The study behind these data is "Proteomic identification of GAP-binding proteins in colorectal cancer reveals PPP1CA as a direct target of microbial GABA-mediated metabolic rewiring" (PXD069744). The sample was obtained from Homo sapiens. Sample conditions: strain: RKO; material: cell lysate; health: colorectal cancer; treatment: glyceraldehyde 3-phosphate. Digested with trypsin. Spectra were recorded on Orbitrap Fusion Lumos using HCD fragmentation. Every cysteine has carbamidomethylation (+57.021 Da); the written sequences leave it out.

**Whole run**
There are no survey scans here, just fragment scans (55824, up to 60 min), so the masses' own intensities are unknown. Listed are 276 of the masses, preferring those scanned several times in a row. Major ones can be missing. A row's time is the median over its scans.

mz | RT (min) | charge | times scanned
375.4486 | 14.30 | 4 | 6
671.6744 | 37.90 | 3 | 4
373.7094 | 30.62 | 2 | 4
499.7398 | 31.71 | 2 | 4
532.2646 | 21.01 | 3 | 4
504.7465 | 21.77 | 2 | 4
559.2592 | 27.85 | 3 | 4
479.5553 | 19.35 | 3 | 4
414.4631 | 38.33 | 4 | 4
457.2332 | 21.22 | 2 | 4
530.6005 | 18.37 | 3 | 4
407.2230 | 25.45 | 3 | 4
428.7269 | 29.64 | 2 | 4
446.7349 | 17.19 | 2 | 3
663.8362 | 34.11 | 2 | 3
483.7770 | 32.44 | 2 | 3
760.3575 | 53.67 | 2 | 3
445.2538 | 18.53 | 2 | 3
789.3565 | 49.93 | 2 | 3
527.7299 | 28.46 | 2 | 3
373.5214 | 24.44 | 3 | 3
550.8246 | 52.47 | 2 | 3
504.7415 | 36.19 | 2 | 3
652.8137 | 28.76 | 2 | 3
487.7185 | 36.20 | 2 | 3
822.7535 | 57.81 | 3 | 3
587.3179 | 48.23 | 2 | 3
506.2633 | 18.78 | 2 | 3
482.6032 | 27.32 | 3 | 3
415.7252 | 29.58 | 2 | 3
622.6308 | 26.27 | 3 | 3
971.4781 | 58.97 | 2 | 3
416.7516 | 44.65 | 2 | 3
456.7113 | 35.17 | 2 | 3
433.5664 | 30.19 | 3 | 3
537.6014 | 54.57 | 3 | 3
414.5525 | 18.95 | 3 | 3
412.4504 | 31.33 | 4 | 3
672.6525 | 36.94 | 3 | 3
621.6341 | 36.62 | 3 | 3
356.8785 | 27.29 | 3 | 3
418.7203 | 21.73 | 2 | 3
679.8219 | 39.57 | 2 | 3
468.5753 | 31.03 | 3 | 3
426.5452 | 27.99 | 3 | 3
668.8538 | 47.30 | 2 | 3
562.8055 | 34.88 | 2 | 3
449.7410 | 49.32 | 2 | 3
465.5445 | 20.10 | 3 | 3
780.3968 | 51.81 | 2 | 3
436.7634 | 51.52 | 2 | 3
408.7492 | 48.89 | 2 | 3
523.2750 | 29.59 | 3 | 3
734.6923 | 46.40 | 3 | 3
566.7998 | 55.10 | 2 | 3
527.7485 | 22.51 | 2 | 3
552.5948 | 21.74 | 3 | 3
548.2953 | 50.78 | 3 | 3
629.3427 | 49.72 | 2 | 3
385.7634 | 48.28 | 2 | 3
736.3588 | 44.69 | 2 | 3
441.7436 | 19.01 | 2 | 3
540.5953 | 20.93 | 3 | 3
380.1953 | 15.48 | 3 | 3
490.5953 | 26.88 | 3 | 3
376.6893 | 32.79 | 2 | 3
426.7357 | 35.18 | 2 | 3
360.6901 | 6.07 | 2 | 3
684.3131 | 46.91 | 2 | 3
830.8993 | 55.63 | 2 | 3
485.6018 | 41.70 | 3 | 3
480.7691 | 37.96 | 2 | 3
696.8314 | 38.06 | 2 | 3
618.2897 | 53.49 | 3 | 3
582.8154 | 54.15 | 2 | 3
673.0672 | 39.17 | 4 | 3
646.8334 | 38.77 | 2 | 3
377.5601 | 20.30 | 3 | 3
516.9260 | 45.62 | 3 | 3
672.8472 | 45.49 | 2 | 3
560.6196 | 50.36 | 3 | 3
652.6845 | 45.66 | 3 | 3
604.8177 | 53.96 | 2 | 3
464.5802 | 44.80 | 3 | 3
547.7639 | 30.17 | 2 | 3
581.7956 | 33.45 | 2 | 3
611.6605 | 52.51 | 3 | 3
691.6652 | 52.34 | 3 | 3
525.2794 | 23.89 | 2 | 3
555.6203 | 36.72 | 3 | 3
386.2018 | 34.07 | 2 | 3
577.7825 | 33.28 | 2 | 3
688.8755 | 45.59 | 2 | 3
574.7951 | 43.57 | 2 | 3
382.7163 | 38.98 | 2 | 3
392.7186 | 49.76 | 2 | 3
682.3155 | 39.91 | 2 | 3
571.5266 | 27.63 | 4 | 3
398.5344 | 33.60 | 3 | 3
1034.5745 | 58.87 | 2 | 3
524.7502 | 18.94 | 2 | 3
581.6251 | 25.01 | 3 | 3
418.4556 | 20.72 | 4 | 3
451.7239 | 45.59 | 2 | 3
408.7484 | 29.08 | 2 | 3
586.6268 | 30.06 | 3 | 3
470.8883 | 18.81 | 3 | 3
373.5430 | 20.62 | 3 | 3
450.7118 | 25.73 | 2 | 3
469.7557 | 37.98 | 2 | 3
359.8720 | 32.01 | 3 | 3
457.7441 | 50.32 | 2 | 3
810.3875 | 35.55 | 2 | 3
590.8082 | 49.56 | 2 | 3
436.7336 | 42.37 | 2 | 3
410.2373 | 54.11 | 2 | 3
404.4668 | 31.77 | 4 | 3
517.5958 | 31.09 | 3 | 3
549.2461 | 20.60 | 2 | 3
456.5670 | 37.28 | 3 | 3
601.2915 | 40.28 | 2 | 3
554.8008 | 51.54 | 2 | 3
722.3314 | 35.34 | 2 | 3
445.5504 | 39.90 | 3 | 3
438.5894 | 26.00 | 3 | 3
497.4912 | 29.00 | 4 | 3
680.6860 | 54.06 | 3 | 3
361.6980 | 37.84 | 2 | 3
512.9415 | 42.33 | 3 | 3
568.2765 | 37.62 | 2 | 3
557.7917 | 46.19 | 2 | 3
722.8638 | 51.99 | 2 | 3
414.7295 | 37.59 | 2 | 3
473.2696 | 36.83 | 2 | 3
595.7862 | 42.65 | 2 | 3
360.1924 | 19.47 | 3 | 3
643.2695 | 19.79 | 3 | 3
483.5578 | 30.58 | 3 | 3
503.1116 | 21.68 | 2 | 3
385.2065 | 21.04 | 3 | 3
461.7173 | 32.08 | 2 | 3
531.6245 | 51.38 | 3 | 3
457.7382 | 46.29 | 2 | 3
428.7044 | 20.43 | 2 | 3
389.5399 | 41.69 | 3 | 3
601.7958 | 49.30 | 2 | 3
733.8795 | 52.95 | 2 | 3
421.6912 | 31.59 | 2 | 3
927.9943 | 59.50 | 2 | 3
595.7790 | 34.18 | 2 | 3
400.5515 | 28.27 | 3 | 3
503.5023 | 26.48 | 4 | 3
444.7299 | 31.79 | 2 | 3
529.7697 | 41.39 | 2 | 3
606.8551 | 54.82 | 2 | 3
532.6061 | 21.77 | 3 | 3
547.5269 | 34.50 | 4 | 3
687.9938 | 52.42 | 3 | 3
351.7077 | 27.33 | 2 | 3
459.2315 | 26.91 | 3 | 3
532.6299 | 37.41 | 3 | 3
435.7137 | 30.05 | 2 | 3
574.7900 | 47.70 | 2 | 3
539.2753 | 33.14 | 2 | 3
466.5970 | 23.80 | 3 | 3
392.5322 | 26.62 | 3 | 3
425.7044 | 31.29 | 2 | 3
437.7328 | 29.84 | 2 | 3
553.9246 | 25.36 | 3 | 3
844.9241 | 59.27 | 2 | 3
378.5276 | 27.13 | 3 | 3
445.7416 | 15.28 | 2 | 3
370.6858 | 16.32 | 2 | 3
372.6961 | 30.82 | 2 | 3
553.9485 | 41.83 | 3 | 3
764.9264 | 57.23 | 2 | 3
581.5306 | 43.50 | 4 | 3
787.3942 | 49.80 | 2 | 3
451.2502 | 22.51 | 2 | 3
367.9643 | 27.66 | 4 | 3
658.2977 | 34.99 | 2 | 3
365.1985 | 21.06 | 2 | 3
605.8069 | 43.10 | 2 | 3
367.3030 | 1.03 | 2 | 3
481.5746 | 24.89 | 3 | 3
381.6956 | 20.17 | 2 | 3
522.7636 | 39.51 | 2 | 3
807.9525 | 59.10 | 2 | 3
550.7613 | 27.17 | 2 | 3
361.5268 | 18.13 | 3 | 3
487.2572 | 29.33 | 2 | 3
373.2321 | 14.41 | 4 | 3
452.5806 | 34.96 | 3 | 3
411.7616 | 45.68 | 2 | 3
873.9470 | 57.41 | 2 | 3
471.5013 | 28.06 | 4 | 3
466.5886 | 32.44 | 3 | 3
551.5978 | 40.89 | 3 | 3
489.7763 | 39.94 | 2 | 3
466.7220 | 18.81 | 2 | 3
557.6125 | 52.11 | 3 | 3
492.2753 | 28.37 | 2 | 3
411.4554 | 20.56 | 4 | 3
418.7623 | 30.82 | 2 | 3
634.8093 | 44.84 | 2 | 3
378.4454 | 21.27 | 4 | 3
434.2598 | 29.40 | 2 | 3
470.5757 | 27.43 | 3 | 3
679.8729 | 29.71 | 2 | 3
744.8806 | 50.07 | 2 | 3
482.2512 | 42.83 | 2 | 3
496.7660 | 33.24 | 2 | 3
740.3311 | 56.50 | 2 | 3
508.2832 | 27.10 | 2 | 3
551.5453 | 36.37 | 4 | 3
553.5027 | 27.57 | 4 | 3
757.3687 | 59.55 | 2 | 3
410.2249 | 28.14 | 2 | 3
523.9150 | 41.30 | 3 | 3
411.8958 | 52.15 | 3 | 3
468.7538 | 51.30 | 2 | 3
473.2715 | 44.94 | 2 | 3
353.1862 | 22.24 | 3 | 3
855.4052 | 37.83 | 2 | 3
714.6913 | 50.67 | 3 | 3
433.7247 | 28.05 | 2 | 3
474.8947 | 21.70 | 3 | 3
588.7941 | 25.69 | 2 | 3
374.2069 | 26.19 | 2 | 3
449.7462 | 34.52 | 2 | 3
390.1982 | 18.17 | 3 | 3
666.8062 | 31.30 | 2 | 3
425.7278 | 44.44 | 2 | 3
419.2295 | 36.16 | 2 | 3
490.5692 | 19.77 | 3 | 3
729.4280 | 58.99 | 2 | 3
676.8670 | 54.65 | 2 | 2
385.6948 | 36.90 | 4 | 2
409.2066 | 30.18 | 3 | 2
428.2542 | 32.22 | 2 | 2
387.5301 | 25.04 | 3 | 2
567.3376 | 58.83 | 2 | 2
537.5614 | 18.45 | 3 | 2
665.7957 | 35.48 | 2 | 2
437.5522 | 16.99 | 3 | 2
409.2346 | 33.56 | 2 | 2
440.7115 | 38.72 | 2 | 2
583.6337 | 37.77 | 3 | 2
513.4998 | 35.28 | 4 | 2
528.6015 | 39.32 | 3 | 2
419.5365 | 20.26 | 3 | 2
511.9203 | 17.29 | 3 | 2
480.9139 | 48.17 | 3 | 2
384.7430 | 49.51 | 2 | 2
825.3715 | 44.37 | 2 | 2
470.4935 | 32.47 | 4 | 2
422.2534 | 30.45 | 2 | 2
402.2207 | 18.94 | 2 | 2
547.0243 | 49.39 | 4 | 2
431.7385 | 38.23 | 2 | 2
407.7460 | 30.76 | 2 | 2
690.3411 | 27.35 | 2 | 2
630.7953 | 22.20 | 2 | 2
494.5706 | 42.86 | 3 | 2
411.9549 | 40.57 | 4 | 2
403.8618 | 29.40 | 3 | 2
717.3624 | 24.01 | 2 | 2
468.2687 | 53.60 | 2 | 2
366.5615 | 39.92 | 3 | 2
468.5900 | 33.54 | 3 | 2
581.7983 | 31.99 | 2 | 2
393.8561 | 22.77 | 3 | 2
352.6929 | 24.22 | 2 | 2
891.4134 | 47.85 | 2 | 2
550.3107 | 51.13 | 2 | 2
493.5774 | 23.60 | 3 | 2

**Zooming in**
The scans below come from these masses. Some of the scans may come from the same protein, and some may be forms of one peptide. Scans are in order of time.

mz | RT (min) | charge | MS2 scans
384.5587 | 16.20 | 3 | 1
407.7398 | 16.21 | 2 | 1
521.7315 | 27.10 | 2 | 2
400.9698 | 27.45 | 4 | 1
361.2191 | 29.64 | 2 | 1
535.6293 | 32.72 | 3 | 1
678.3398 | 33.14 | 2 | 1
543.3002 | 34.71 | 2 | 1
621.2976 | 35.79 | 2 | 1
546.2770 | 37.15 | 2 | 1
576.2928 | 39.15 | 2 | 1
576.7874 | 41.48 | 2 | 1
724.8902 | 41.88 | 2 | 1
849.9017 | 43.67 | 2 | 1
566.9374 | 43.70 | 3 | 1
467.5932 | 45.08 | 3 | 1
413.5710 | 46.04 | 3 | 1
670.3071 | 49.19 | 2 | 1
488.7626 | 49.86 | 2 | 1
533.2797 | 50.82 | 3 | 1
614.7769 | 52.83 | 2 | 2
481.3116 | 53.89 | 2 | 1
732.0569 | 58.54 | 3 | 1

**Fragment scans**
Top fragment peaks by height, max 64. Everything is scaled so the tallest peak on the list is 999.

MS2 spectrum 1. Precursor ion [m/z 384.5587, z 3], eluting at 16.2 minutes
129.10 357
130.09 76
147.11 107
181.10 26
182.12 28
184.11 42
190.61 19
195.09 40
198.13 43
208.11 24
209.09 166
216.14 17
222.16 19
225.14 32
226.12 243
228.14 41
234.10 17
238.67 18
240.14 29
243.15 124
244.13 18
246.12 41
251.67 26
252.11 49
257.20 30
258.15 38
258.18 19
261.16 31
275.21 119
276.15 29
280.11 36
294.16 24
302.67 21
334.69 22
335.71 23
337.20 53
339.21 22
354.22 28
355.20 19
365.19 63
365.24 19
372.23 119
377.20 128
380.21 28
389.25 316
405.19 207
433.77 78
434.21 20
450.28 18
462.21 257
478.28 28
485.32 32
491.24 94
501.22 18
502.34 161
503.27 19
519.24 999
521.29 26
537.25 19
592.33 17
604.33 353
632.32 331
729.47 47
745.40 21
Proposed peptide: EGVHGGLINKK
Probability correct: 99%
Alternatives: none in contention
From: Profilin-1 (PFN1, P07737)
Identified fragments: y1-H2O 129.10, y1-NH3 130.09, y1 147.11, int HG 195.09, int IN 228.14, int NK 243.15, y4++ 251.67, int HGG 252.11, y2-H2O 257.20, a3 258.15, y2-NH3 258.18, y2 275.21, int GVH 294.16, int HGGL 365.19, y7++ 365.24, y3-NH3 372.23, y3 389.25, b4-H2O 405.19, y8++ 433.77, b5-H2O 462.21, y4-NH3 485.32, y4 502.34, b6-H2O 519.24, b6 537.25, b7-H2O 632.32, y7 729.47, b8-H2O 745.40

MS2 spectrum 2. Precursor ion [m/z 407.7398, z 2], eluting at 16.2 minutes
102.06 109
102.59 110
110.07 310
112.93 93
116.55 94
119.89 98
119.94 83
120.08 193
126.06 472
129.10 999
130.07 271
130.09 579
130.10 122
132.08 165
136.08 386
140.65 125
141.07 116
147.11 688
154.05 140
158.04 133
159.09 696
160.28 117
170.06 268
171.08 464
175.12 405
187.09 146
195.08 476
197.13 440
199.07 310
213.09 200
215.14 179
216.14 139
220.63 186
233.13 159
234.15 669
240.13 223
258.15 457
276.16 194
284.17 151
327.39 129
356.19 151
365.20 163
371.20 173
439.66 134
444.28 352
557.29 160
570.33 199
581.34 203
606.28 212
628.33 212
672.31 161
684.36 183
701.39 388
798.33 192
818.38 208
Proposed peptide: not identified

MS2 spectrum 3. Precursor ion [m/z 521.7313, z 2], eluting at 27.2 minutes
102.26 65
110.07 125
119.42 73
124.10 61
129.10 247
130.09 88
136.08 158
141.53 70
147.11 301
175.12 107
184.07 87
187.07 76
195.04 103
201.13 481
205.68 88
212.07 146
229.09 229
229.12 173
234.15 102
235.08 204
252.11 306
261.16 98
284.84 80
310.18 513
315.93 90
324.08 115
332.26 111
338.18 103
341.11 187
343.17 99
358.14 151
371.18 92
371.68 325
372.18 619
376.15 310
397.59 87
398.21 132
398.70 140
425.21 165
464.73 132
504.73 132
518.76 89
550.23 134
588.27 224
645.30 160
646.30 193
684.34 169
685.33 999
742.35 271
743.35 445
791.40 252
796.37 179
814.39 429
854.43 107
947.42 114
Proposed peptide: NNEPYDYK
Probability correct: 99%
Alternatives: none in contention
From: Kynurenine--oxoglutarate transaminase 3 (KYAT3, Q6YP21)
Identified fragments: y1-H2O 129.10, y1-NH3 130.09, Y immonium 136.08, y1 147.11, b2-NH3 212.07, b2 229.09, y2 310.18, b3-NH3 341.11, b3 358.14, int PYD 376.15, y3 425.21, y4 588.27, y5 685.33, y6-H2O 796.37

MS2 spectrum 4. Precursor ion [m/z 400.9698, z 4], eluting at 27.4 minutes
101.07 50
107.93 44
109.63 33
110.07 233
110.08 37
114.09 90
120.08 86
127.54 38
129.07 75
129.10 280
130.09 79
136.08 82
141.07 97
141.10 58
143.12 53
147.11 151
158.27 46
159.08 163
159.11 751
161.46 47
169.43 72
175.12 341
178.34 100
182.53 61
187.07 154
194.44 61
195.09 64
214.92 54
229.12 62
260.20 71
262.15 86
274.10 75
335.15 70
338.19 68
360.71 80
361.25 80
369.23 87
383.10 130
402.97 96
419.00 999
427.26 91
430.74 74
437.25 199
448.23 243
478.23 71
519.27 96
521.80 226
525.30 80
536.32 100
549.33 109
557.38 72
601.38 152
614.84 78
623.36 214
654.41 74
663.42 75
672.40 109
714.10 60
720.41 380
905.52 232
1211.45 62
Proposed peptide: SVGESVHGKPSVVYR
Probability correct: 99%
Alternatives: none in contention
From: Protein RER1 (RER1, O15258)
Identified fragments: H immonium 110.07, Y immonium 136.08, a2 159.11, y1 175.12, y2 338.19, y6++ 360.71, y3 437.25, y9++ 521.80, y4 536.32, y11++ 614.84, y5 623.36, y6 720.41, y8 905.52

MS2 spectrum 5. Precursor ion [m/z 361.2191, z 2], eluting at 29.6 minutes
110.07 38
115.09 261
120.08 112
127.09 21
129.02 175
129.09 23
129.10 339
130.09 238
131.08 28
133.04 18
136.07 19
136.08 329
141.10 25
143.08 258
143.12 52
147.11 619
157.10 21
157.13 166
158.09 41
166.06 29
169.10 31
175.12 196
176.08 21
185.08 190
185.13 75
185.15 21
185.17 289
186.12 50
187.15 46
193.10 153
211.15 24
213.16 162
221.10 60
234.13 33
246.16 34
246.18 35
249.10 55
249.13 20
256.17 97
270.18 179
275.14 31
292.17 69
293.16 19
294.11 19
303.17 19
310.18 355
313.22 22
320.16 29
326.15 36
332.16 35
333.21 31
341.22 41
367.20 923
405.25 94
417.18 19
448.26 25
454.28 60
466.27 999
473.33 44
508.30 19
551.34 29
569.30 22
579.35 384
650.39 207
Proposed peptide: AAIVGYK
Probability correct: 99%
Alternatives: none in contention
From: Profilin-1 (PFN1, P07737)
Identified fragments: a2 115.09, y1-H2O 129.10, y1-NH3 130.09, Y immonium 136.08, b2 143.08, y1 147.11, int VG 157.10, int AI-CO 157.13, int AI 185.13, int IV-CO 185.17, int IV 213.16, b3 256.17, int IVG 270.18, y2-H2O 292.17, y2 310.18, int VGY 320.16, int AIVG 341.22, y3 367.20, y4-H2O 448.26, y4 466.27, y5 579.35, y6 650.39

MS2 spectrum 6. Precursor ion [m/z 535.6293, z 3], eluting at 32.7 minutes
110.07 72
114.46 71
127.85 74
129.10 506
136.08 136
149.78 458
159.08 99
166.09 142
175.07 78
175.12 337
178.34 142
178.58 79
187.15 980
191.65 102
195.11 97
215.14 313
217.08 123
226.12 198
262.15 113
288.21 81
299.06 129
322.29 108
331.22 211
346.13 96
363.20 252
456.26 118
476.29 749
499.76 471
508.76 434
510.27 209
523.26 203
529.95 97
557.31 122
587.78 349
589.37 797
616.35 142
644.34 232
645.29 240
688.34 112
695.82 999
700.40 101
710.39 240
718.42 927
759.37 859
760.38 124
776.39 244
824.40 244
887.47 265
Proposed peptide: REIGTSDKEILTSR
Probability correct: 99%
Alternatives: none in contention
From: Polyribonucleotide nucleotidyltransferase 1, mitochondrial (PNPT1, Q8TCS8)
Identified fragments: int GT 159.08, y1 175.12, int LT-CO 187.15, int LT 215.14, y2 262.15, y3 363.20, b4 456.26, y4 476.29, b9-H2O++ 499.76, b9++ 508.76, precursor-NH3+++ 529.95, b5 557.31, y5 589.37, a6 616.35, b6 644.34, y6-H2O 700.40, y6 718.42, b7 759.37, b8 887.47

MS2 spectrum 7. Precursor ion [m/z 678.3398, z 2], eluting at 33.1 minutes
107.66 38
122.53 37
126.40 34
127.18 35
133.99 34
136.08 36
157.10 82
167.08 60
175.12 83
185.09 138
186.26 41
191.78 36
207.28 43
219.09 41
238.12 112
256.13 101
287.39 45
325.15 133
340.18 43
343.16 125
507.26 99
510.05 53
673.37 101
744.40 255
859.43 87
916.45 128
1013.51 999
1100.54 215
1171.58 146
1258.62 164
Proposed peptide: PSASPGDAGEQAIR
Probability correct: 99%
Alternatives: none in contention
From: Vinculin (VCL, P18206)
Identified fragments: a2 157.10, b2-H2O 167.08, y1 175.12, b2 185.09, b3-H2O 238.12, b3 256.13, b4-H2O 325.15, b4 343.16, y10++ 507.26, y6 673.37, y7 744.40, y8 859.43, y9 916.45, y10 1013.51, y11 1100.54, y12 1171.58, y13 1258.62

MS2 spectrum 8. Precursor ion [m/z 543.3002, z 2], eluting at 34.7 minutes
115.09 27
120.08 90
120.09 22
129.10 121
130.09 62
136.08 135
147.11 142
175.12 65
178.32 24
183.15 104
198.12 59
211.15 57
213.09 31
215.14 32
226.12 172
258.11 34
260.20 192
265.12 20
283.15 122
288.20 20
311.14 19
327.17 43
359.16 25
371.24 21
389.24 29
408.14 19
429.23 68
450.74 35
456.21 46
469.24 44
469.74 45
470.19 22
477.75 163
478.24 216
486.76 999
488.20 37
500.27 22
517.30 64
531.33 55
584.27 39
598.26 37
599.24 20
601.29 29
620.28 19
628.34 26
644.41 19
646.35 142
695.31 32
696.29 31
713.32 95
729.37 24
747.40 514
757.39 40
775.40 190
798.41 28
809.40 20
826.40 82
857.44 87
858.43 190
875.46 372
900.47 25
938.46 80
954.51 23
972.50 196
Proposed peptide: LPQTEQELK
Probability correct: 99%
Alternatives: none in contention
From: Structural maintenance of chromosomes protein 4 (SMC4, Q9NTJ3)
Identified fragments: y1-H2O 129.10, y1-NH3 130.09, y1 147.11, a2 183.15, int PQ-CO 198.12, b2 211.15, int PQ 226.12, int EQ 258.11, y2 260.20, int PQT 327.17, int QTE 359.16, y3-H2O 371.24, y3 389.24, y7-H2O++ 429.23, int PQTE 456.21, y8-H2O++ 477.75, y8-NH3++ 478.24, y8++ 486.76, int TEQE 488.20, y4-NH3 500.27, y4 517.30, int PQTEQ 584.27, y5-H2O 628.34, y5 646.35, int PQTEQE 713.32, y6 747.40, a7 798.41, b7 826.40, y7-H2O 857.44, y7-NH3 858.43, y7 875.46, y8-H2O 954.51, y8 972.50

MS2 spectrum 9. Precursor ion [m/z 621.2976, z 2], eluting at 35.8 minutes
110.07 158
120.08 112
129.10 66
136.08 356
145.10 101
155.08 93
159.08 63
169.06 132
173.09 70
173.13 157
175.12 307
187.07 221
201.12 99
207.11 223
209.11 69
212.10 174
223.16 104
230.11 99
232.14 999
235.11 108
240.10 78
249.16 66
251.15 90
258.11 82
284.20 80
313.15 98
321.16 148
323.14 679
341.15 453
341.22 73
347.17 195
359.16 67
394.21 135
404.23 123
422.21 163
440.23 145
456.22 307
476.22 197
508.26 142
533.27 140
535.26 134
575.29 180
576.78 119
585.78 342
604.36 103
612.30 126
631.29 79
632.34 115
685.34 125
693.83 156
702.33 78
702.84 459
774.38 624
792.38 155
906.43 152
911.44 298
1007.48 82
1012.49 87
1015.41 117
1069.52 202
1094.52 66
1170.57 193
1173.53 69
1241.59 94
Proposed peptide: ATGTHAQVEDGR
Probability correct: 90%
Alternatives: none in contention
From: Pyrroline-5-carboxylate reductase 1, mitochondrial (PYCR1, P32322)
Identified fragments: H immonium 110.07, a2 145.10, b2-H2O 155.08, int TG 159.08, b2 173.09, y1 175.12, int HA 209.11, b3-H2O 212.10, b3 230.11, y2 232.14, b4-H2O 313.15, y3 347.17, y8++ 456.22, y4 476.22, y10++ 535.26, y5 575.29, y11-H2O++ 576.78, y11++ 585.78, precursor-H2O++ 612.30, y6-H2O 685.34, y7 774.38, y8 911.44, y9 1012.49, y10 1069.52, y11 1170.57, precursor 1241.59

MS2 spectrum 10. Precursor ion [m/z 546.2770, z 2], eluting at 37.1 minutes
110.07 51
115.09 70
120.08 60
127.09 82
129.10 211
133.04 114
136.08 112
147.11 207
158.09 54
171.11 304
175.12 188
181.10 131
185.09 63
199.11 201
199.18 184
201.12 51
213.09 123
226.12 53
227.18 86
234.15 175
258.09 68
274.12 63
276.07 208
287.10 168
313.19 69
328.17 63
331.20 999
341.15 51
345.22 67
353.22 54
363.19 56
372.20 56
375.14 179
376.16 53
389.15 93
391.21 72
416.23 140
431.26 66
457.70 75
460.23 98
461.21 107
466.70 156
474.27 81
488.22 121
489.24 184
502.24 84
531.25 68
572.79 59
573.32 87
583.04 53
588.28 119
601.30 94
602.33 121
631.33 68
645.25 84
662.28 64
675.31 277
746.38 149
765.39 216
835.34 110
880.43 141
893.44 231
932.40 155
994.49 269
Proposed peptide: PTFDNSVPSK
Probability correct: 99%
Alternatives: none in contention
From: DnaJ homolog subfamily C member 2 (DNAJC2, Q99543)
Identified fragments: F immonium 120.08, y1-H2O 129.10, y1 147.11, a2 171.11, b2-H2O 181.10, int PS 185.09, b2 199.11, y2 234.15, y3-H2O 313.19, b3-H2O 328.17, y3 331.20, b4 461.21, y9-NH3++ 489.24, b6-NH3 645.25, b6 662.28, y7 746.38, y8 893.44, y9 994.49

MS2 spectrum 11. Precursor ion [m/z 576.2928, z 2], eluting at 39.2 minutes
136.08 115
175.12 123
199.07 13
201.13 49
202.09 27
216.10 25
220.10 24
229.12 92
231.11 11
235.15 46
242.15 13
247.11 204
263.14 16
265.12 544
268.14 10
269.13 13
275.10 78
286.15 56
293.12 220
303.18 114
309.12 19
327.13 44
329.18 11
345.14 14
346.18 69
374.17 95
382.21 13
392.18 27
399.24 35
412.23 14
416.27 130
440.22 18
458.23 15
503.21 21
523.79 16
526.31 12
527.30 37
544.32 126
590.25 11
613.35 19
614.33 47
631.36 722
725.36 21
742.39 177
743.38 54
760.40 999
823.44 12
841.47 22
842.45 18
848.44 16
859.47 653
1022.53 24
Proposed peptide: EYVESQLQR
Probability correct: 99%
Alternatives: none in contention
From: Thioredoxin domain-containing protein 5 (TXNDC5, Q8NBS9)
Identified fragments: Y immonium 136.08, y1 175.12, int VE-CO 201.13, int SQ 216.10, int VE 229.12, int YV-CO 235.15, int QL 242.15, int YV 263.14, a2 265.12, b2-H2O 275.10, y2-NH3 286.15, b2 293.12, y2 303.18, int ESQ-H2O 327.13, int SQL 329.18, int ESQ 345.14, b3-H2O 374.17, b3 392.18, y3-NH3 399.24, y3 416.27, int ESQL 458.23, b4-H2O 503.21, y4-H2O 526.31, y4-NH3 527.30, y4 544.32, b5-H2O 590.25, y5-H2O 613.35, y5-NH3 614.33, y5 631.36, y6-H2O 742.39, y6-NH3 743.38, y6 760.40, y7-H2O 841.47, y7-NH3 842.45, y7 859.47, y8 1022.53

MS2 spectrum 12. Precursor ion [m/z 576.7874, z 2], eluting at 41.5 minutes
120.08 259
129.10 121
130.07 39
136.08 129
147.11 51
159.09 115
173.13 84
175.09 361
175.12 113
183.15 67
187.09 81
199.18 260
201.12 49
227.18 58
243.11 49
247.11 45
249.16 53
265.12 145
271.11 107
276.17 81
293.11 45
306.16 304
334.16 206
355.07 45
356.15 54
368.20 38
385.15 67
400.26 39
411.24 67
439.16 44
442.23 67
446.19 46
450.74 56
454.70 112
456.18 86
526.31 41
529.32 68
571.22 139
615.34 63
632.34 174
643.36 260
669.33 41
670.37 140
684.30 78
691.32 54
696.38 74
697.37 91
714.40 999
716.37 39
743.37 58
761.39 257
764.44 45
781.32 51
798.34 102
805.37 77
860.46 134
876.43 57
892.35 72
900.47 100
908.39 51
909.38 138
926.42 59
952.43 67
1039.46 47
Proposed peptide: EYVESQLQ(+0.98)R
Probability correct: 35%
Alternatives: EYVESQ(+0.98)LQR [30%]
The site of the modification is ambiguous.
From: Thioredoxin domain-containing protein 5 (TXNDC5, Q8NBS9), if the peptide is right
Identified fragments, assuming the first: Y immonium 136.08, y1 175.12, a2 265.12, b2 293.11, y5 632.34, y6-H2O 743.37, y6 761.39, y7 860.46

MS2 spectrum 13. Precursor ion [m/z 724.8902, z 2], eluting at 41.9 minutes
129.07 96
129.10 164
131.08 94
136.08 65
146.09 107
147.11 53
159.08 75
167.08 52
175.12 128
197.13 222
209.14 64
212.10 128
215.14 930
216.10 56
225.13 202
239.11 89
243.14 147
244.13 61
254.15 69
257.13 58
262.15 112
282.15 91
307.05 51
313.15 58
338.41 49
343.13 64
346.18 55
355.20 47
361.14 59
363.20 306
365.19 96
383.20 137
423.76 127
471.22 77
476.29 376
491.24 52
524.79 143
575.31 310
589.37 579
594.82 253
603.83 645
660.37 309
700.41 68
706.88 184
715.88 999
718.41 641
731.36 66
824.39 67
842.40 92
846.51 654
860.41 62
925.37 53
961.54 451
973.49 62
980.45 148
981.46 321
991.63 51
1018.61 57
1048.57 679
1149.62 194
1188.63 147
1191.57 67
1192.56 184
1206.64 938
Compared with scan 6, this peptide measures about 156.10 Da lighter. Shared peaks include that scan's y1, y2, y3, y4, y5 and y6. Moved by the same mass: scan 6's b8 to 731.36 (b7 here).
Proposed peptide: EIGTSDKEILTSR
Probability correct: 99%
Alternatives: none in contention
From: Polyribonucleotide nucleotidyltransferase 1, mitochondrial (PNPT1, Q8TCS8)
Identified fragments: int GT-CO 131.08, int GT 159.08, y1 175.12, a2 215.14, b2-H2O 225.13, b2 243.14, int DK 244.13, y2 262.15, b3-H2O 282.15, y3-NH3 346.18, int GTSD 361.14, y3 363.20, b4-H2O 383.20, y7++ 423.76, y4 476.29, y9++ 524.79, y10++ 575.31, y5 589.37, y11-H2O++ 594.82, y11++ 603.83, y12++ 660.37, y6-H2O 700.41, precursor-H2O++ 715.88, y6 718.41, b7 731.36, b8-H2O 842.40, y7 846.51, b8 860.41, y8 961.54, b9 973.49, y9 1048.57, y10 1149.62, y11-H2O 1188.63, y11 1206.64

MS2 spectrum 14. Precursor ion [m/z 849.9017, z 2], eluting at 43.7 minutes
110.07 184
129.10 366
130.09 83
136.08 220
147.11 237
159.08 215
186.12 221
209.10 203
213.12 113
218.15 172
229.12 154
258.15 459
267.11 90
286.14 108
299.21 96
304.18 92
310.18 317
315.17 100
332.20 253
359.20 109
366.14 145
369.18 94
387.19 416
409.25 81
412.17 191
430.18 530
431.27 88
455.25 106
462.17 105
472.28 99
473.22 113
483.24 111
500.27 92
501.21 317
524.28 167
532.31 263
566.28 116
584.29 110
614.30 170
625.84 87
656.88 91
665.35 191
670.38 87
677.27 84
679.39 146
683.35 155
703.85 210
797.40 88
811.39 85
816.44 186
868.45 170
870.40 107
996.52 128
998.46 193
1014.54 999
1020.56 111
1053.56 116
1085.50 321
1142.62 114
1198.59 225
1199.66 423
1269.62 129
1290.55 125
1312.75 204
Proposed peptide: YEHALSQCSVDVYK
Probability correct: 99%
Alternatives: none in contention
From: Dynactin subunit 1 (DCTN1, Q14203)
Identified fragments: H immonium 110.07, y1-H2O 129.10, y1-NH3 130.09, Y immonium 136.08, y1 147.11, y2 310.18, y3 409.25, b3-H2O 412.17, b3 430.18, int CSVD 462.17, a4 473.22, b4 501.21, y4 524.28, b5 614.30, y12++ 703.85, b7-H2O 811.39, y7 870.40, y8 998.46, y9 1085.50, y10 1198.59, y11 1269.62, b11 1290.55

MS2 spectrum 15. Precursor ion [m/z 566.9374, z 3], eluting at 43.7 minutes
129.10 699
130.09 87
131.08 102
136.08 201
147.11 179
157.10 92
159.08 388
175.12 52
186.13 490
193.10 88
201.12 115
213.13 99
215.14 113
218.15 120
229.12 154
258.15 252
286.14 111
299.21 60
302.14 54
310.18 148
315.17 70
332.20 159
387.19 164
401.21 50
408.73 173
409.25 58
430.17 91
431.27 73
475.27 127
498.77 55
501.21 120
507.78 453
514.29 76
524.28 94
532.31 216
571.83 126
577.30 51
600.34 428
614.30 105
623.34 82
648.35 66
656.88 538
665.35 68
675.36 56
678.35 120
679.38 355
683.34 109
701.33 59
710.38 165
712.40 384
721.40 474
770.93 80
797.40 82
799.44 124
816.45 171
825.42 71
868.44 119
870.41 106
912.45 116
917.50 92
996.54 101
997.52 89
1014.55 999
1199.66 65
The same neutral mass as scan 14, at another charge and at about the same time. The peaks in common include scan 14's b3, b4, b5, y1, y2, y3, y4 and y7.
Proposed peptide: YEHALSQCSVDVYK
Probability correct: 90%
Alternatives: none in contention
From: Dynactin subunit 1 (DCTN1, Q14203)
Identified fragments: y1-H2O 129.10, y1-NH3 130.09, Y immonium 136.08, y1 147.11, y2 310.18, y3 409.25, b3 430.17, b4 501.21, y4 524.28, b5 614.30, y5 623.34, b6 701.33, y6 710.38, y7 870.41
Likely interfering peptide: GYSFTTTAER (2+), giving y1 175.12, y5 577.30, y6 678.35, y7 825.42, y8 912.45

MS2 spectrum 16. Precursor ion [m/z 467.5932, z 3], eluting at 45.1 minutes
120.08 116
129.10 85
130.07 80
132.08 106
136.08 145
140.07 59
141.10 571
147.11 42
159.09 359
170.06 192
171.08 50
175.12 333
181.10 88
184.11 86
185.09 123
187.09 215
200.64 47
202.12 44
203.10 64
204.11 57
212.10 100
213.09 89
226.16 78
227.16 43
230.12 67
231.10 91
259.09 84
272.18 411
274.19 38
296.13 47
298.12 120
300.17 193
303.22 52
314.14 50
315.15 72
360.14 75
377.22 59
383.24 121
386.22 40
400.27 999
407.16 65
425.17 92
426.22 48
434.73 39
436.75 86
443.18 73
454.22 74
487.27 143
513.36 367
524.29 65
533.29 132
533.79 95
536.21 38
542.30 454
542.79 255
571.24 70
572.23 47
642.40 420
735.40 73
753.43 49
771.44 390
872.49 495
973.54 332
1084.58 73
Proposed peptide: LWQTTEEIPKR
Probability correct: 98%
Alternatives: none in contention
From: Large ribosomal subunit protein mL37 (MRPL37, Q9BZE1)
Identified fragments: W immonium 159.09, y1 175.12, int TT-H2O 185.09, y3++ 200.64, int QT-CO 202.12, int TT 203.10, int QT-H2O 212.10, int TE-H2O 213.09, int PK 226.16, int QT 230.12, int TE 231.10, int EE 259.09, a2 272.18, b2 300.17, y2 303.22, int WQ 315.15, int TEE 360.14, y6-H2O++ 377.22, y3-NH3 383.24, y6++ 386.22, y3 400.27, y7++ 436.75, y8++ 487.27, y4 513.36, y9-H2O++ 542.30, y9-NH3++ 542.79, y5 642.40, y6-H2O 753.43, y6 771.44, y7 872.49, y8 973.54, y9-NH3 1084.58

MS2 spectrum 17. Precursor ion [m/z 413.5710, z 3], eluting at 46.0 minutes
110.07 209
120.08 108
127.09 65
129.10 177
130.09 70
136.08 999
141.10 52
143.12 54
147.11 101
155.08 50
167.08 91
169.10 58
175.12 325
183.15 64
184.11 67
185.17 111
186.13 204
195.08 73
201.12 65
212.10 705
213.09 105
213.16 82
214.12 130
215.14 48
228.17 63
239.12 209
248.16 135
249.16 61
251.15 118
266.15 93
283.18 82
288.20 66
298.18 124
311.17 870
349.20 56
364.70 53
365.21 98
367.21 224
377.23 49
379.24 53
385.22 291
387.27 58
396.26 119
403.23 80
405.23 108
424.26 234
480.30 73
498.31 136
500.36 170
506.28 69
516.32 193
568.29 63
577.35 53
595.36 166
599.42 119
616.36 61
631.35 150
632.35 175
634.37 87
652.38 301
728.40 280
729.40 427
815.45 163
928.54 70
Proposed peptide: PNVLYGPLHTK
Probability correct: 99%
Alternatives: none in contention
From: Alpha-aminoadipic semialdehyde dehydrogenase (ALDH7A1, P49419)
Identified fragments: H immonium 110.07, int GP-CO 127.09, y1-H2O 129.10, y1-NH3 130.09, Y immonium 136.08, y1 147.11, int GP 155.08, a2 184.11, int VL-CO 185.17, int NV-CO 186.13, b2-NH3 195.08, b2 212.10, int VL 213.16, int NV 214.12, int HT 239.12, y2 248.16, int LH 251.15, a3 283.18, y5++ 298.18, b3 311.17, y3-H2O 367.21, y3 385.22, a4 396.26, int GPLH 405.23, b4 424.26, y4-H2O 480.30, y4 498.31, y5-H2O 577.35, y5 595.36, y6-H2O 634.37, y6 652.38, y7 815.45, y8 928.54

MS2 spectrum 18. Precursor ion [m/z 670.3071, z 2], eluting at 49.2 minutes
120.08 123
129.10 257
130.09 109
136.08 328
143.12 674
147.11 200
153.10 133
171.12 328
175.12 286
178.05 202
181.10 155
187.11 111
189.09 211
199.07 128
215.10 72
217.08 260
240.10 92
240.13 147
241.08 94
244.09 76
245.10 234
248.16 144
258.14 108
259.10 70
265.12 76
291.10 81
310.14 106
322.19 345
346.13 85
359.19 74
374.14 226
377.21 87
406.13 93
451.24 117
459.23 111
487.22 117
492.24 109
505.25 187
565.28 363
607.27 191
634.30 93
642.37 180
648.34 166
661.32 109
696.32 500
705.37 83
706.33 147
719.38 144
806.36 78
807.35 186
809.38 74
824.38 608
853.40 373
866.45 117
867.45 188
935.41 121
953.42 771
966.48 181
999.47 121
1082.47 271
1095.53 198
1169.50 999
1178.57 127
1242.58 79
Proposed peptide: PM(+15.99)EIFVDDETK
Probability correct: 90%
Alternatives: none in contention
From: Spliceosome RNA helicase DDX39B (DDX39B, Q13838)
Identified fragments: F immonium 120.08, y1-H2O 129.10, y1-NH3 130.09, y1 147.11, b2-CH4SO 181.10, b2 245.10, y2 248.16, b3-CH4SO 310.14, int DET 346.13, y3-H2O 359.19, b3 374.14, y3 377.21, a4 459.23, b4 487.22, y4 492.24, y5 607.27, b5 634.30, y6 706.33, y7 853.40, y8 966.48, y9 1095.53

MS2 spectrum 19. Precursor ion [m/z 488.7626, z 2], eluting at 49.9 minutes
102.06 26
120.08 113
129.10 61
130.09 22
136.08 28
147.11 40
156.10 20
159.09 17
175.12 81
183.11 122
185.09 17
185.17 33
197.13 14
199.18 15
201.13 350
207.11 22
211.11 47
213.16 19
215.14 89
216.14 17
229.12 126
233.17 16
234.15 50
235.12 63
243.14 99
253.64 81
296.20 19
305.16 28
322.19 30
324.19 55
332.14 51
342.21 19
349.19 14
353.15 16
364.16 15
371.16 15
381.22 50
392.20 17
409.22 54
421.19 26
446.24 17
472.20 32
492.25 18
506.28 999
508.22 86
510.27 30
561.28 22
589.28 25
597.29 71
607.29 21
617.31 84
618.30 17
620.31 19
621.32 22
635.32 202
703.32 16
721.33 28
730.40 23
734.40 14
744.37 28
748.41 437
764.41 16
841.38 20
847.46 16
Proposed peptide: Q(+0.98)VLEPSFR
Probability correct: 99%
Alternatives: none in contention
From: Elongation factor 1-gamma (EEF1G, P26641)
Identified fragments: a1 102.06, F immonium 120.08, y1 175.12, int PS 185.09, int VL-CO 185.17, a2 201.13, b2-H2O 211.11, int VL 213.16, int LE-CO 215.14, b2 229.12, int LE 243.14, y4++ 253.64, y2-NH3 305.16, y2 322.19, b3-H2O 324.19, b3 342.21, y3-NH3 392.20, y3 409.22, y4 506.28, y5-H2O 617.31, y5 635.32, y6-H2O 730.40, y6 748.41

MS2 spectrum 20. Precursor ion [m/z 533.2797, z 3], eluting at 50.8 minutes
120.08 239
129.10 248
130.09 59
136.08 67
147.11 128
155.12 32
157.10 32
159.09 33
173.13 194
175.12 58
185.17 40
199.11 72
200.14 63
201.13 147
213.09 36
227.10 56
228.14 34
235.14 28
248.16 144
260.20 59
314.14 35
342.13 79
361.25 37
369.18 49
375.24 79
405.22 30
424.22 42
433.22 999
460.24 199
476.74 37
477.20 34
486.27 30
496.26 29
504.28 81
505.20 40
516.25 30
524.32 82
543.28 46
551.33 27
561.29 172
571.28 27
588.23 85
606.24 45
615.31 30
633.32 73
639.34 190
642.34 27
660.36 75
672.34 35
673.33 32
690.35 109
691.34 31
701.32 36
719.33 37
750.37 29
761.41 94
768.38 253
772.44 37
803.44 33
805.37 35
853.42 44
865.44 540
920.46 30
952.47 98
Proposed peptide: FKEEGVFTVTPDTK
Probability correct: 99%
Alternatives: none in contention
From: CUB domain-containing protein 1 (CDCP1, Q9H5V8)
Identified fragments: F immonium 120.08, y1-H2O 129.10, y1-NH3 130.09, y1 147.11, y2 248.16, int TPD 314.14, b3 405.22, y4 460.24, y9++ 504.28, b4-H2O 516.25, y5-H2O 543.28, y5 561.29, y6 660.36, b6-H2O 672.34, b6-NH3 673.33, b6 690.35, y7 761.41, b8-H2O 920.46

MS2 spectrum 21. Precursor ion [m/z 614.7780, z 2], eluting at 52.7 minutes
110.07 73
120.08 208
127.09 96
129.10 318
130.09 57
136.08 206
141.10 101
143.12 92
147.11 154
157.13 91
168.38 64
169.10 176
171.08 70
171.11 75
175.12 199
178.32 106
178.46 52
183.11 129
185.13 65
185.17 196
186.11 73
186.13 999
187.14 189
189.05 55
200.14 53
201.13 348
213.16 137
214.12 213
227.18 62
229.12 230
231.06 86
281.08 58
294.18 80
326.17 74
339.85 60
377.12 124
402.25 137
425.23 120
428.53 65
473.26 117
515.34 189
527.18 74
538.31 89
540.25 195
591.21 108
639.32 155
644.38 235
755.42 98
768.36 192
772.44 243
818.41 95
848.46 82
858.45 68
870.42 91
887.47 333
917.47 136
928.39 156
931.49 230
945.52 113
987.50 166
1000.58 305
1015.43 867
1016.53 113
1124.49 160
Proposed peptide: NVSCEVDMFK
Probability correct: 99%
Alternatives: none in contention
From: Polyribonucleotide nucleotidyltransferase 1, mitochondrial (PNPT1, Q8TCS8)
Identified fragments: F immonium 120.08, y1-H2O 129.10, y1-NH3 130.09, y1 147.11, a2 186.13, b2 214.12, y2 294.18, int SCE 377.12, y3 425.23, y4 540.25, y5 639.32, y6 768.36, y7 928.39, y8 1015.43

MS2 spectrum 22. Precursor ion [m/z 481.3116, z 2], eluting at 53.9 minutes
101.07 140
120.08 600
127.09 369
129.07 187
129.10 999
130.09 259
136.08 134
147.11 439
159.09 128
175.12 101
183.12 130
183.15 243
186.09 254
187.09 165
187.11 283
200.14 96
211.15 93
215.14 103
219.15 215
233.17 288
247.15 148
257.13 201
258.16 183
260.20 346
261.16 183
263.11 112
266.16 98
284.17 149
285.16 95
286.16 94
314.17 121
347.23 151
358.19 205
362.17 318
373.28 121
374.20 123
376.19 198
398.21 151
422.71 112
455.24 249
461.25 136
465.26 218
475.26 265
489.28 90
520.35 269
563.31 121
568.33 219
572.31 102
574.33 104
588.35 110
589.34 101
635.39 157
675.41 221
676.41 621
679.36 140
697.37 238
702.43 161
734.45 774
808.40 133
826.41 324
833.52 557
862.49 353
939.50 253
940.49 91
Proposed peptide: KVVDFLLK
Probability correct: 99%
Alternatives: none in contention
From: Lysophosphatidylcholine acyltransferase 1 (LPCAT1, Q8NF37)
Identified fragments: F immonium 120.08, y1-H2O 129.10, y1-NH3 130.09, y1 147.11, b2-NH3 211.15, y2 260.20, int VVD 314.17, int VDF 362.17, y3 373.28, int DFL 376.19, int VVDF 461.25, int VDFL 475.26, int DFLL 489.28, y4 520.35, b5-NH3 572.31, b5 589.34, y5 635.39, b6 702.43, y6 734.45, y7 833.52

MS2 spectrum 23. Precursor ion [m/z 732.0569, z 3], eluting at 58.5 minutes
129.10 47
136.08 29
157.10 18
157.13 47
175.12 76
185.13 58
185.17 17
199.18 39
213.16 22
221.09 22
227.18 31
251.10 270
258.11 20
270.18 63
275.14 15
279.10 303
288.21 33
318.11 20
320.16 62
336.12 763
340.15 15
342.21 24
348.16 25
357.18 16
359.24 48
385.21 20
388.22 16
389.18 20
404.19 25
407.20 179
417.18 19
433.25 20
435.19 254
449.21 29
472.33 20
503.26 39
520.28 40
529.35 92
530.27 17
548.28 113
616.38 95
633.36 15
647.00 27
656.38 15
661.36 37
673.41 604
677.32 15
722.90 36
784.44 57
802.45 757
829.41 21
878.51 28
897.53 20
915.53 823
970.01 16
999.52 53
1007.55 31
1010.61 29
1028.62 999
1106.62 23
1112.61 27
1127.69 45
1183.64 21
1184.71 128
Proposed peptide: ALAPTWEQ(+0.98)LALGLEHSETVK
Probability correct: 70%
Alternatives: none in contention
From: Thioredoxin domain-containing protein 5 (TXNDC5, Q8NBS9), if the peptide is right
Identified fragments: y1-H2O 129.10, a2 157.13, b2 185.13, y17+++ 647.00, y7 829.41, y17++ 970.01, y9 999.52, y10 1112.61, y11 1183.64

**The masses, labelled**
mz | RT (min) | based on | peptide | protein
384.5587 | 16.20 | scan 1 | EGVHGGLINKK | PFN1
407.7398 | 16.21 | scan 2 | not assigned | -
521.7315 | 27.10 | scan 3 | NNEPYDYK | KYAT3
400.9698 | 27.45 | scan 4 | SVGESVHGKPSVVYR | RER1
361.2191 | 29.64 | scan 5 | AAIVGYK | PFN1
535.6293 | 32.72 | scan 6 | REIGTSDKEILTSR | PNPT1
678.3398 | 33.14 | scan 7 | PSASPGDAGEQAIR | VCL
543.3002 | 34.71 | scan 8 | LPQTEQELK | SMC4
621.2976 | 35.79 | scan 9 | ATGTHAQVEDGR | PYCR1
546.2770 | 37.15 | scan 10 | PTFDNSVPSK | DNAJC2
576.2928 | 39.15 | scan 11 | EYVESQLQR | TXNDC5
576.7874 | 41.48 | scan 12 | EYVESQLQ(+0.98)R (only a guess) | TXNDC5, if the peptide is right
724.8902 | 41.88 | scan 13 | EIGTSDKEILTSR | PNPT1
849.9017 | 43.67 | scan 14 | YEHALSQCSVDVYK | DCTN1
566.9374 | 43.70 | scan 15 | YEHALSQCSVDVYK | DCTN1
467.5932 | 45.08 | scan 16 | LWQTTEEIPKR | MRPL37
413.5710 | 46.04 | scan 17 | PNVLYGPLHTK | ALDH7A1
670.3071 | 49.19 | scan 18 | PM(+15.99)EIFVDDETK | DDX39B
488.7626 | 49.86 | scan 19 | Q(+0.98)VLEPSFR | EEF1G
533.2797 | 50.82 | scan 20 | FKEEGVFTVTPDTK | CDCP1
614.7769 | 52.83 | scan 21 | NVSCEVDMFK | PNPT1
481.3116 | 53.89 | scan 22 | KVVDFLLK | LPCAT1
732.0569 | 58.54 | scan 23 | ALAPTWEQ(+0.98)LALGLEHSETVK (uncertain) | TXNDC5, if the peptide is right

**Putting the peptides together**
- Scans 1 and 5: 2 peptides of Profilin-1 (PFN1, P07737). These scans cover residues 20-26 and 117-127 of its 140 residues.
- Scans 6, 13 and 21: 3 peptides of Polyribonucleotide nucleotidyltransferase 1, mitochondrial (PNPT1, Q8TCS8). These scans cover residues 119-132 and 369-378 of its 783 residues.